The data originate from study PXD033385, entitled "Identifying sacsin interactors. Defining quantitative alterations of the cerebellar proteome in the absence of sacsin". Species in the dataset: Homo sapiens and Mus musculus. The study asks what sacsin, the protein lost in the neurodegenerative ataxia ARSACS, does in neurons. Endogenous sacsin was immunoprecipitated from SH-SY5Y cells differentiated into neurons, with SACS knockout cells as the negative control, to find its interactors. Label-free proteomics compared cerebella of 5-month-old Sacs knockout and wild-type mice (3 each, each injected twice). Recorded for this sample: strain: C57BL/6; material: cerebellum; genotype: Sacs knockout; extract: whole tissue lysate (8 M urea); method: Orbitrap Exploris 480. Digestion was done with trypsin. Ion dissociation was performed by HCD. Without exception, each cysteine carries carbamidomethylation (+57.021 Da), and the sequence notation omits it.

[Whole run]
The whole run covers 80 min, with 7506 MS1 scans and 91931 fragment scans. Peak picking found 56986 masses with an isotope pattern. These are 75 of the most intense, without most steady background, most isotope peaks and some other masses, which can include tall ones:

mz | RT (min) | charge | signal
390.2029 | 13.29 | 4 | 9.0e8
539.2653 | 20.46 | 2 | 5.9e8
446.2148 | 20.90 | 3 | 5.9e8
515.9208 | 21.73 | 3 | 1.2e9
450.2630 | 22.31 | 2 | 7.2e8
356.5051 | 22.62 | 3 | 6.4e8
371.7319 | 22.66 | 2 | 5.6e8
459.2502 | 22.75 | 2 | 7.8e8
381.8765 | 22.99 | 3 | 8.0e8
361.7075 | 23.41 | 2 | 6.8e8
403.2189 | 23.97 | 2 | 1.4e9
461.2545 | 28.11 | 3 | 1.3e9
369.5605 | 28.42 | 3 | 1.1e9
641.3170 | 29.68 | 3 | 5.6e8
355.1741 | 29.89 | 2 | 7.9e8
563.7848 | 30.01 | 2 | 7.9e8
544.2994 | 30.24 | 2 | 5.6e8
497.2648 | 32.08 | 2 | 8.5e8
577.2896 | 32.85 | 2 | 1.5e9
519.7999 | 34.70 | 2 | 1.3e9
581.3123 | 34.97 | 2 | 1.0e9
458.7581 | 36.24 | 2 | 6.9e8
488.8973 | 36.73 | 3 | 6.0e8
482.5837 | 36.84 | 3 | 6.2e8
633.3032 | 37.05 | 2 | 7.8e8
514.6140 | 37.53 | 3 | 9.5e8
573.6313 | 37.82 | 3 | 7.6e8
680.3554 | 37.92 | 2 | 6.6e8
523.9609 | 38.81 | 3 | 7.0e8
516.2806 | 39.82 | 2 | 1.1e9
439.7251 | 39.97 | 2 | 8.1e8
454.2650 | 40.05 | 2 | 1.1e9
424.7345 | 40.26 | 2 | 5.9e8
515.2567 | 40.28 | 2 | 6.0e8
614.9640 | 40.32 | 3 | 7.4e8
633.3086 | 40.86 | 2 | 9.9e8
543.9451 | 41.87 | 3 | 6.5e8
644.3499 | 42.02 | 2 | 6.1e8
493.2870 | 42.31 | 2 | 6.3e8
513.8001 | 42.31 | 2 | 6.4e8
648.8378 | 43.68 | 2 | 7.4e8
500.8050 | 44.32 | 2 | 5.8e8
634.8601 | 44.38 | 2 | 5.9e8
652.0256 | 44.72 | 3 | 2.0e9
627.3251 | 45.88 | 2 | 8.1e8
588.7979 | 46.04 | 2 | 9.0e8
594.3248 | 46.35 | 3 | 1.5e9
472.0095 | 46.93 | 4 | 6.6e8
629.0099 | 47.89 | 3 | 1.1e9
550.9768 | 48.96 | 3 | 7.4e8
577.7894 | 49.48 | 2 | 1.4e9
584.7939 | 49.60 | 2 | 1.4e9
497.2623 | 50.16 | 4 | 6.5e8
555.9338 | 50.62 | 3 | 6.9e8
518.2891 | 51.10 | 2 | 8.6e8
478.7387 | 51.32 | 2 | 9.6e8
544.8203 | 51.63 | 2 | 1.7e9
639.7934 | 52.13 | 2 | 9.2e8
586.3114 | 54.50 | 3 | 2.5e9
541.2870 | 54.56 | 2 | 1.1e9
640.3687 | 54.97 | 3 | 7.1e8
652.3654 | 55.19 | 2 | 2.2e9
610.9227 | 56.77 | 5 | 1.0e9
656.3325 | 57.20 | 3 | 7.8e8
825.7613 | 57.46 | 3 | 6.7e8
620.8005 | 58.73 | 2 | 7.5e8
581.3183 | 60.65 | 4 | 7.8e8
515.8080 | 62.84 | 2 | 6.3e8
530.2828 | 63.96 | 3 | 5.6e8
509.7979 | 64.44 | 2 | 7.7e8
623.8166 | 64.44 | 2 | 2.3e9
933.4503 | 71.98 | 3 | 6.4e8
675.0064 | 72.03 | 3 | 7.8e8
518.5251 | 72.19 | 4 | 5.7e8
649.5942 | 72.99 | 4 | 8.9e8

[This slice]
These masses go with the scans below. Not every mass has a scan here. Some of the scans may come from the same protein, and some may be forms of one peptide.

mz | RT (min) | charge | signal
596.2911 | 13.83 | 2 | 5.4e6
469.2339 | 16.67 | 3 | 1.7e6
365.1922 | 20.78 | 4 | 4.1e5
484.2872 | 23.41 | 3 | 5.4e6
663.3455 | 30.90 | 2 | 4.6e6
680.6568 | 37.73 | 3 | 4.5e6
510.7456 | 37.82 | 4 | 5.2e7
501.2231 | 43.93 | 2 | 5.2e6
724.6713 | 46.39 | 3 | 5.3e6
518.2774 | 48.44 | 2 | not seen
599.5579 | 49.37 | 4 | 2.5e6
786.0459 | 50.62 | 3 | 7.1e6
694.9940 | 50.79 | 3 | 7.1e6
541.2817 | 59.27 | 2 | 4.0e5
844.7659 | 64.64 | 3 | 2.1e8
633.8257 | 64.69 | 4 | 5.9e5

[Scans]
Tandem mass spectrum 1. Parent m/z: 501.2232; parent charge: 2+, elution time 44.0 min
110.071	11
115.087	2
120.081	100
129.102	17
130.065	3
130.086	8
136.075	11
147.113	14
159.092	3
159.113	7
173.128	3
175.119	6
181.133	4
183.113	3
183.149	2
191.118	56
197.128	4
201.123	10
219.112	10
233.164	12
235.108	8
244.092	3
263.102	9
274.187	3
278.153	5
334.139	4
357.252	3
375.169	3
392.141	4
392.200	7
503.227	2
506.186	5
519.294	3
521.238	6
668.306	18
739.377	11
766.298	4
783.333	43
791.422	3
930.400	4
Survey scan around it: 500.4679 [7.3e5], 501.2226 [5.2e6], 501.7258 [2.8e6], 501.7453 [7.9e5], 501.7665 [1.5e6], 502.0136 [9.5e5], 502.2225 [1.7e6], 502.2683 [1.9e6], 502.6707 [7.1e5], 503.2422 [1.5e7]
Assigned peaks: 147.113 y1 +K; 278.153 y2 +M; 521.238 y4 +EN; 668.306 y5 +F; 783.333 y6 +D; 930.400 y7 +F; 219.112 b2 +AF; 334.139 b3 +D; 129.102 y1-H2O; 130.086 y1-NH3; 375.169 y3-NH3; 503.227 y4-H2O; 191.118 a2; 235.108 int FD-CO; 244.092 int EN; 263.102 int FD; 506.186 int DFEN; 120.081 immonium F
Call: AFDFENMK (prob. 99%)

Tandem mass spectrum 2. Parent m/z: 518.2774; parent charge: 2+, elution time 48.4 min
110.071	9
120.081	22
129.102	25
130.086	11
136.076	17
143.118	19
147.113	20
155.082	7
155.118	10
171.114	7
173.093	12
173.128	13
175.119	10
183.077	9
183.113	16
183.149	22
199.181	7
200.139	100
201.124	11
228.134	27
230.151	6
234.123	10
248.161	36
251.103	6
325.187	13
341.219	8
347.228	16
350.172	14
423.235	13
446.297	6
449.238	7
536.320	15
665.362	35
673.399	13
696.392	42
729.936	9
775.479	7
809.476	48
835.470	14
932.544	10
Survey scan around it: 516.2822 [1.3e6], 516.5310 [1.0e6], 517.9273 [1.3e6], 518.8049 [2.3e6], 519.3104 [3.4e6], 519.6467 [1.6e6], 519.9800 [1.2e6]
Assigned peaks: 175.119 y1 +R; 423.235 y3 +TF; 536.320 y4 +I; 665.362 y5 +E; 835.470 y7 +GI; 183.077 b2-H2O; 173.093 a2; 120.081 immonium F
Call: EAGIEITFR (prob. 99%)

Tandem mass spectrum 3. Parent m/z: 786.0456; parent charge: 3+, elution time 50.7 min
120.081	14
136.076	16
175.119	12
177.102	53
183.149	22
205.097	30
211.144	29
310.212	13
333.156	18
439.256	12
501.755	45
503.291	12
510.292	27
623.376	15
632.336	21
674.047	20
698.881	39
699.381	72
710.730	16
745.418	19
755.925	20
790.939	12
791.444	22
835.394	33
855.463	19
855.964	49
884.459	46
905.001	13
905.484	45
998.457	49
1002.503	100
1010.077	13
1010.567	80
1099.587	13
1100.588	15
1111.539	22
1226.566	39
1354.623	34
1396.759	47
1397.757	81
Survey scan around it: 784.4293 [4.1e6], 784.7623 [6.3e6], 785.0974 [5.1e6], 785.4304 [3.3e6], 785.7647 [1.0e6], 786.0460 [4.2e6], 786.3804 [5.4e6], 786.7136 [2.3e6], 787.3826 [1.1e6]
Assigned peaks: 175.119 y1 +R; 503.291 y4 +TIN; 632.336 y5 +E; 745.418 y6 +L; 1002.503 y8 +PC; 501.755 y8++; 835.394 b7; 998.457 b8 +Y; 1111.539 b9 +L; 1226.566 b10 +D; 1354.623 b11 +Q; 136.076 immonium Y
Call: ALYRTDDYLDQPCLETINR (prob. 99%)

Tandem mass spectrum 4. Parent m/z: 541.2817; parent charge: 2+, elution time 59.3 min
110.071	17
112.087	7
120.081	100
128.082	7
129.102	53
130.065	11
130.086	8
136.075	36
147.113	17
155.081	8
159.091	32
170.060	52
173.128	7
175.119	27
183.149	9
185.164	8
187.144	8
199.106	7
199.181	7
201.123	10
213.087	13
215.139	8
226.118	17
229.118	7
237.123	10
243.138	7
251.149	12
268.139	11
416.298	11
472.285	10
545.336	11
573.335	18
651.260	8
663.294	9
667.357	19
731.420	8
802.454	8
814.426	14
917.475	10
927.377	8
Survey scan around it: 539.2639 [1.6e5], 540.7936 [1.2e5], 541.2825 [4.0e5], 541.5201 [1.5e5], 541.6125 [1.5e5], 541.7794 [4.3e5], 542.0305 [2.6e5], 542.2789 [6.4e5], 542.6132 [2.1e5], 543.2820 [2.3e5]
Assigned peaks: 175.119 y1 +R; 667.357 y5; 814.426 y6 +F; 268.139 b2 +[Gln->pyro-Glu]-QR; 112.087 immonium R-NH3; 120.081 immonium F
Call: [Gln->pyro-Glu]-QRFPTFFR (prob. 90%)

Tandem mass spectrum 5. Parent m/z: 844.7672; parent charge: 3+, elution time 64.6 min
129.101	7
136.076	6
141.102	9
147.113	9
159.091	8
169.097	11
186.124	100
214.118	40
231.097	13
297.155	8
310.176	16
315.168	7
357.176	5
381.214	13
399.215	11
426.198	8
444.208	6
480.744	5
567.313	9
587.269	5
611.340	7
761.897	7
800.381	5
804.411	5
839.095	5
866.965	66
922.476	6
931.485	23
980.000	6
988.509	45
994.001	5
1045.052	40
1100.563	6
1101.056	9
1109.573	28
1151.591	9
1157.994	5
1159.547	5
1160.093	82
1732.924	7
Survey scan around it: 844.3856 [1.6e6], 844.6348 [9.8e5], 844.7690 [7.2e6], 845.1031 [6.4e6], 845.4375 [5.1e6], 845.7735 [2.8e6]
Assigned peaks: 147.113 y1 +K; 310.176 y2 +Y; 381.214 y3 +A; 567.313 y5 +SV; 761.897 y13++; 1732.924 y15 +PL; 866.965 y15++; 931.485 y16++ +E; 988.509 y17++ +N; 1045.052 y18++ +L; 1109.573 y19++ +E; 1160.093 y20++ +T; 214.118 b2 +NV; 315.168 b3 +T; 444.208 b4 +E; 800.381 b7 +LNE; 129.101 y1-H2O; 922.476 y16-H2O++; 980.000 y17-NH3++; 1100.563 y19-H2O++; 1101.056 y19-NH3++; 1151.591 y20-NH3++; 297.155 b3-H2O; 426.198 b4-H2O; 186.124 a2; 839.095 p-NH3+++; 231.097 int TE; 357.176 int ELN; 136.076 immonium Y
Call: NVTELNEPLSNEERNLLSVAYK (prob. 99%)

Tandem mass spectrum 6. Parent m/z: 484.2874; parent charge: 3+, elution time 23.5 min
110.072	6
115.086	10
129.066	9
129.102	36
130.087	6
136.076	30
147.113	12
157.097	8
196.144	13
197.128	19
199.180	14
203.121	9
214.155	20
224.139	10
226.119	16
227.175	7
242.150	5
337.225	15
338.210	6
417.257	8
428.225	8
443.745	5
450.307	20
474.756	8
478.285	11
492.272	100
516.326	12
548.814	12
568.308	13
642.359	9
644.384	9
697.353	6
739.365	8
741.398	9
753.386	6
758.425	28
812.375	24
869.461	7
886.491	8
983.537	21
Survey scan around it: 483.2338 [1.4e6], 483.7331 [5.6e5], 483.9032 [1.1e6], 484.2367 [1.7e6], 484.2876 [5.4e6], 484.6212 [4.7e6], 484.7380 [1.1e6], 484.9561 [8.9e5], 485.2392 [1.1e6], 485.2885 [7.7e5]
Assigned peaks: 147.113 y1 +K; 417.257 y3 +NR; 516.326 y4 +V; 644.384 y5 +Q; 758.425 y6 +N; 886.491 y7 +Q; 443.745 y7++; 983.537 y8 +P; 492.272 y8++; 548.814 y9++ +I; 242.150 b2 +QI; 129.102 y1-H2O; 130.087 y1-NH3; 741.398 y6-NH3; 869.461 y7-NH3; 224.139 b2-H2O; 337.225 b3-H2O; 338.210 b3-NH3; 450.307 b4-H2O; 214.155 a2; 478.285 p-H2O+++; 199.180 int II-CO; 226.119 int PQ; 227.175 int II
Call: QIIIPQNQVNRK (prob. 99%)

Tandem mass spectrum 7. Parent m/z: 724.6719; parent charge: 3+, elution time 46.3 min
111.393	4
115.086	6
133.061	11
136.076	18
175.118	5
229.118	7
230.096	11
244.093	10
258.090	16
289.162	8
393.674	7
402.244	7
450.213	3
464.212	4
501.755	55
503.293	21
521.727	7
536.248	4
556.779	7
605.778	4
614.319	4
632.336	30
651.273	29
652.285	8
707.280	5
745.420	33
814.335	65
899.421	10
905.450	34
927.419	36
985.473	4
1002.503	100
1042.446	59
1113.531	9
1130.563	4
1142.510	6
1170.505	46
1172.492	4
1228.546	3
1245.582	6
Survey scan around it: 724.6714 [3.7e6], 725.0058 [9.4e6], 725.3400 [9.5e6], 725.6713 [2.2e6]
Compared with scan 3, this peptide measures about 184.12 Da lighter. The peaks in common include scan 3's y1, y4, y5, y6, y8 and y8++. Shifted by that mass: that scan's b7 to 651.273 (b5 here), b8 to 814.335 (b6 here), b9 to 927.419 (b7 here), b10 to 1042.446 (b8 here), b11 to 1170.505 (b9 here).
Assigned peaks: 175.118 y1 +R; 289.162 y2 +N; 402.244 y3 +I; 503.293 y4 +T; 632.336 y5 +E; 745.420 y6 +L; 905.450 y7 +C; 1002.503 y8 +P; 501.755 y8++; 1130.563 y9 +Q; 1245.582 y10 +D; 536.248 b4; 651.273 b5 +D; 814.335 b6 +Y; 927.419 b7 +L; 464.212 b7++; 1042.446 b8 +D; 521.727 b8++; 1170.505 b9 +Q; 614.319 y5-H2O; 985.473 y8-NH3; 1113.531 y9-NH3; 556.779 y9-H2O++; 899.421 a7; 1142.510 a9; 229.118 int LD; 230.096 int PC-CO; 244.093 int DQ; 258.090 int PC; 136.076 immonium Y
Call: YRTDDYLDQPCLETINR (prob. 99%)

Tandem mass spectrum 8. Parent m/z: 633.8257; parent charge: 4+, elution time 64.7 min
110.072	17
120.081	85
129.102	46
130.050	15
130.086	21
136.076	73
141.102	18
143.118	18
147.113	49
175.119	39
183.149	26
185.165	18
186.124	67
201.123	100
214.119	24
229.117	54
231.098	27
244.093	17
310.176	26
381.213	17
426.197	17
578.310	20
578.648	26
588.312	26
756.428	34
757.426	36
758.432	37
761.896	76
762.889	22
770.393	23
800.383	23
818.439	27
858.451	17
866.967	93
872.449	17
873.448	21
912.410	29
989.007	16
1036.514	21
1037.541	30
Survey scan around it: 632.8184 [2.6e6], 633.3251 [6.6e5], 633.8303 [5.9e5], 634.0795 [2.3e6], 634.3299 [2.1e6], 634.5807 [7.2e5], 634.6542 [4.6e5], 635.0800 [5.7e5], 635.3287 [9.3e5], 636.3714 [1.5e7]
The same neutral mass as scan 5, at another charge and at about the same time. Recurring here: scan 5's b2, b7, y1, y2, y3, y13++ and y15++.
Assigned peaks: 147.113 y1 +K; 310.176 y2 +Y; 381.213 y3 +A; 761.896 y13++; 818.439 y14++ +L; 866.967 y15++ +P; 578.310 y15+++; 214.119 b2 +NV; 800.383 b7; 129.102 y1-H2O; 130.086 y1-NH3; 858.451 y15-NH3++; 426.197 b4-H2O; 186.124 a2; 201.123 int VT; 231.098 int TE; 244.093 int NE; 136.076 immonium Y; 578.648 y15+++ isotope
Call: NVTELNEPLSNEERNLLSVAYK (prob. 90%)

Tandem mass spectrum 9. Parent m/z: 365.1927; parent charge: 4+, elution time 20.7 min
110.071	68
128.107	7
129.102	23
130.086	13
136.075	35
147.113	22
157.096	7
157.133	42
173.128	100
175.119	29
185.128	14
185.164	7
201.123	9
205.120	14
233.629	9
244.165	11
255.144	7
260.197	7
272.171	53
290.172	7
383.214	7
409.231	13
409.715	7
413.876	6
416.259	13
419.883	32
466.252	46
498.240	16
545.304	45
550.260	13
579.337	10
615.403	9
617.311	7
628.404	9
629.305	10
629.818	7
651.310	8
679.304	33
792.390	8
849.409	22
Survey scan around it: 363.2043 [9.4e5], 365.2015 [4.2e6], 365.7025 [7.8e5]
Assigned peaks: 175.119 y1 +R; 272.171 y2 +P; 409.231 y3 +H; 205.120 y3++; 466.252 y4 +G; 233.629 y4++; 579.337 y5 +L; 290.172 y5++; 419.883 y10+++; 201.123 b2 +SL; 255.144 y2-NH3; 173.128 a2; 550.260 int YRTE; 110.071 immonium H; 136.075 immonium Y
Call: SLYRTEELGHPR (prob. 99%)

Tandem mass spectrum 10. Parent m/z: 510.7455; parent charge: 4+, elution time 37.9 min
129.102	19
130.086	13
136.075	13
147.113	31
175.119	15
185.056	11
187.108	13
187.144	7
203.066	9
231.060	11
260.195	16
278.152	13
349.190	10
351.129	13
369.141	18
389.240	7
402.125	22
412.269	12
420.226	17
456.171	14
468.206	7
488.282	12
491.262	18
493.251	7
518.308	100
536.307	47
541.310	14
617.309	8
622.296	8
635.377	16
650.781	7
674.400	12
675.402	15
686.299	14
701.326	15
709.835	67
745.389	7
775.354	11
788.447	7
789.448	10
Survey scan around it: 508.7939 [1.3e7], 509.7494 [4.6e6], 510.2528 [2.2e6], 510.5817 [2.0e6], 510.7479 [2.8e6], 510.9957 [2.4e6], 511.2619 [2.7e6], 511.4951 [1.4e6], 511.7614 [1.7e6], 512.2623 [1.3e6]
Assigned peaks: 147.113 y1 +K; 278.152 y2 +M; 349.190 y3 +A; 420.226 y4 +A; 491.262 y5 +A; 622.296 y6 +M; 650.781 y11++; 686.299 y12++ +A; 412.269 b4; 541.310 b5 +E; 709.835 b12++; 775.354 b13++ +M; 129.102 y1-H2O; 130.086 y1-NH3; 701.326 b12-NH3++; 136.075 immonium Y
Call: ARLAEQAERYDDMAAAMK (prob. 99%)

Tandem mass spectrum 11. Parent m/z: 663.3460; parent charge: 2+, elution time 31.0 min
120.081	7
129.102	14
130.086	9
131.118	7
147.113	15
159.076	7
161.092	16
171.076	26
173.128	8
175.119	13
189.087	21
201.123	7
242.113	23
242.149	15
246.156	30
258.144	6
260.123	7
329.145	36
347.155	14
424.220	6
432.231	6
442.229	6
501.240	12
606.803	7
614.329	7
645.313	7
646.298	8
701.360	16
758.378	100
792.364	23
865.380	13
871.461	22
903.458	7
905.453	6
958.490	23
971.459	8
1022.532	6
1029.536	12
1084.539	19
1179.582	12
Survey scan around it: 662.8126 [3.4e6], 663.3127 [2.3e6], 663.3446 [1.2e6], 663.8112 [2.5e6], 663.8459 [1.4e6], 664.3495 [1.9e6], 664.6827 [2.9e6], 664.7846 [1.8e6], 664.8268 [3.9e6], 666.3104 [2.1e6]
Assigned peaks: 147.113 y1 +K; 971.459 y7; 1084.539 y8 +I; 606.803 y9++ +Q; 242.149 b2 +LQ; 903.458 b7; 1179.582 b9 +FE; 129.102 y1-H2O; 130.086 y1-NH3; 258.144 y2-H2O; 120.081 immonium F
Call: LQIYRDNFEK (prob. 99%)

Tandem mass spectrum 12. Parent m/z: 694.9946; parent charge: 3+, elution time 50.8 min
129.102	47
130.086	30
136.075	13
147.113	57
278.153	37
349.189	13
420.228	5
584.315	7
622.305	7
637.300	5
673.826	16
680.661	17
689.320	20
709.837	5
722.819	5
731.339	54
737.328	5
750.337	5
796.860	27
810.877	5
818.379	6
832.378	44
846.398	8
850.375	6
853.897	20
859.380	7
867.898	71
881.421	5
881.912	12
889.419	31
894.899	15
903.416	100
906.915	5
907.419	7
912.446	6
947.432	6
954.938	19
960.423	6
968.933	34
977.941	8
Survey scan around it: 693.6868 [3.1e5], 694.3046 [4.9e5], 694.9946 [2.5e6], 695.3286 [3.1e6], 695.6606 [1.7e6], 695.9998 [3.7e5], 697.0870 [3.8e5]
Assigned peaks: 147.113 y1 +K; 278.153 y2 +M; 349.189 y3 +A; 420.228 y4 +A; 622.305 y6 +MA; 737.328 y7 +D; 750.337 y13++; 850.375 y15++ +AE; 906.915 y16++ +L; 584.315 b5; 912.446 b8 +QAE; 673.826 b11++ +RYD; 731.339 b12++ +D; 796.860 b13++ +M; 832.378 b14++ +A; 867.898 b15++ +A; 903.416 b16++ +A; 968.933 b17++ +M; 129.102 y1-H2O; 130.086 y1-NH3; 722.819 b12-NH3++; 859.380 b15-NH3++; 894.899 b16-NH3++; 960.423 b17-NH3++; 689.320 p-NH3+++; 136.075 immonium Y; 907.419 y16++ isotope
Call: [Carbamyl]-ARLAEQAERYDDMAAAMK (prob. 45%)

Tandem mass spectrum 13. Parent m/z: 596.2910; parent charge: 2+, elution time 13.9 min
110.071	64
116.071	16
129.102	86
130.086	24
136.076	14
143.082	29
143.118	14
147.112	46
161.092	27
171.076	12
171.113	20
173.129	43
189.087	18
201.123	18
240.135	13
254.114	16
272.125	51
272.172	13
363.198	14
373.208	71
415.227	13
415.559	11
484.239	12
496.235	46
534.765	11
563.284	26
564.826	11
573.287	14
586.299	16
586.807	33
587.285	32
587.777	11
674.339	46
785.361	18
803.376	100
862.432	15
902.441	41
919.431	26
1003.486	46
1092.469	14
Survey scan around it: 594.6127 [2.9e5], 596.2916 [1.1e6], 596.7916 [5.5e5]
Assigned peaks: 147.112 y1 +K; 373.208 y3 +PE; 573.287 y5 +AE; 674.339 y6 +T; 803.376 y7 +E; 902.441 y8 +V; 1003.486 y9 +T; 189.087 b2 +ST; 129.102 y1-H2O; 130.086 y1-NH3; 484.239 y4-H2O; 785.361 y7-H2O; 171.076 b2-H2O; 272.125 b3-H2O; 161.092 a2; 587.285 p-H2O++; 587.777 p-NH3++; 173.129 int TV-CO; 201.123 int TV
Call: STTVETAEPEK (prob. 99%)

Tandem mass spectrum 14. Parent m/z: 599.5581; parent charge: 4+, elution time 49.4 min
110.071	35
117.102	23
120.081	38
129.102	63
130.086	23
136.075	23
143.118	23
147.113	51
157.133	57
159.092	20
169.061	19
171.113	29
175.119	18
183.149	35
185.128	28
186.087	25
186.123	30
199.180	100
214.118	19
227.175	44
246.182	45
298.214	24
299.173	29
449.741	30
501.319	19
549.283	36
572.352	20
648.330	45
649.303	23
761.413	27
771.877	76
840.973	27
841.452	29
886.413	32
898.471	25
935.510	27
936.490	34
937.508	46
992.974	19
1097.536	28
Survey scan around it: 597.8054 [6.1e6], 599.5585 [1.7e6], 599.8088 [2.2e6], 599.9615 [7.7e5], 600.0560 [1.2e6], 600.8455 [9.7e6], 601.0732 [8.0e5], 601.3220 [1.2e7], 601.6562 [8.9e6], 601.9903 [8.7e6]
Assigned peaks: 147.113 y1 +K; 246.182 y2 +V; 771.877 y13++; 886.413 y15++ +ND; 992.974 y17++ +NV; 227.175 b2 +II; 298.214 b3 +A; 129.102 y1-H2O; 130.086 y1-NH3; 199.180 a2; 299.173 int AIN; 110.071 immonium H; 120.081 immonium F
Call: IIAINVNDPEAEKFHDIDDVK (prob. 90%)

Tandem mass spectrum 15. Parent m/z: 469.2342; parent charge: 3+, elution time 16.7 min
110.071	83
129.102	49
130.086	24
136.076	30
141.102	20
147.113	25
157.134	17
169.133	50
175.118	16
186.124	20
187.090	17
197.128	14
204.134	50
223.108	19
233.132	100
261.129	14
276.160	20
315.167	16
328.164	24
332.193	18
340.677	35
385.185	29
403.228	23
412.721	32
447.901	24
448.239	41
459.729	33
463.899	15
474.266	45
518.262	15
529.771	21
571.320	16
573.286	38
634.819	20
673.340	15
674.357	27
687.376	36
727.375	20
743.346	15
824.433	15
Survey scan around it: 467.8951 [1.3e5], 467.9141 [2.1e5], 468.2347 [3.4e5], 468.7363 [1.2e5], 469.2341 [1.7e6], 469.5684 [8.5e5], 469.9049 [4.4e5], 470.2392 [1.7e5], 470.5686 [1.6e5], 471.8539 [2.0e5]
Assigned peaks: 147.113 y1 +K; 204.134 y2 +G; 332.193 y3 +Q; 403.228 y4 +A; 474.266 y5 +A; 687.376 y7 +NV; 824.433 y8 +H; 412.721 y8++; 448.239 y9++ +A; 529.771 y10++ +Y; 573.286 y11++ +S; 261.129 b2 +M[Oxidation]I; 129.102 y1-H2O; 130.086 y1-NH3; 186.124 y2-H2O; 315.167 y3-NH3; 197.128 b2-CH4SO; 518.262 b5-CH4SO; 233.132 a2; 447.901 p-CH4SO+++; 110.071 immonium H; 136.076 immonium Y
Call: M[Oxidation]ISYAHNVAAQGK (prob. 99%)

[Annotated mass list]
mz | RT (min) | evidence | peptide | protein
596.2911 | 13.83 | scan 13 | STTVETAEPEK | Gdi1
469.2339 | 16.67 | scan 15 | M[Oxidation]ISYAHNVAAQGK | Gdi1
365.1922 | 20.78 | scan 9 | SLYRTEELGHPR | Ppa2
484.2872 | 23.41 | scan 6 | QIIIPQNQVNRK | Gdi1 (or a close relative)
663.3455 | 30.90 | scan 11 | LQIYRDNFEK | Cul5
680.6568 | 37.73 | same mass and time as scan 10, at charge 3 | ARLAEQAERYDDMAAAMK | Ywhag
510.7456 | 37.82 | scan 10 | ARLAEQAERYDDMAAAMK | Ywhag
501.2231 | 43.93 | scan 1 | AFDFENMK | Gdi1
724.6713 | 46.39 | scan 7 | YRTDDYLDQPCLETINR | Gdi1
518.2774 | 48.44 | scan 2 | EAGIEITFR | Gabbr1
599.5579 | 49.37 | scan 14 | IIAINVNDPEAEKFHDIDDVK | Ppa2
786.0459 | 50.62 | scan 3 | ALYRTDDYLDQPCLETINR | Gdi1
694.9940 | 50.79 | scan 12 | [Carbamyl]-ARLAEQAERYDDMAAAMK (only a guess) | Ywhag, if the peptide is right
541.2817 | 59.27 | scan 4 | [Gln->pyro-Glu]-QRFPTFFR | Gabbr1
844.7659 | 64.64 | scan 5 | NVTELNEPLSNEERNLLSVAYK | Ywhag
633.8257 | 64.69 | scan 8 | NVTELNEPLSNEERNLLSVAYK | Ywhag

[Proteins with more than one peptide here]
- Scans 1, 3, 6, 7, 13 and 15: 6 peptides of Rab GDP dissociation inhibitor alpha (Gdi1, P50396). These scans cover residues 190-208, 318-329, 336-348, 354-364 and 428-435 of its 447 residues. 1 of the peptides could also come from a close relative.
- Scans 2 and 4: 2 peptides of Gamma-aminobutyric acid type B receptor subunit 1 (Gabbr1, Q9WV18). These scans cover residues 277-284 and 331-339 of its 960 residues.
- Scans 5, 8 and 10: 2 peptides of 14-3-3 protein gamma (Ywhag, P61982). These scans cover residues 11-50 of its 247 residues. Scan 12 may belong here too.
- Scans 9 and 14: 2 peptides of Inorganic pyrophosphatase 2, mitochondrial (Ppa2, Q91VM9). These scans cover residues 28-39 and 199-219 of its 330 residues.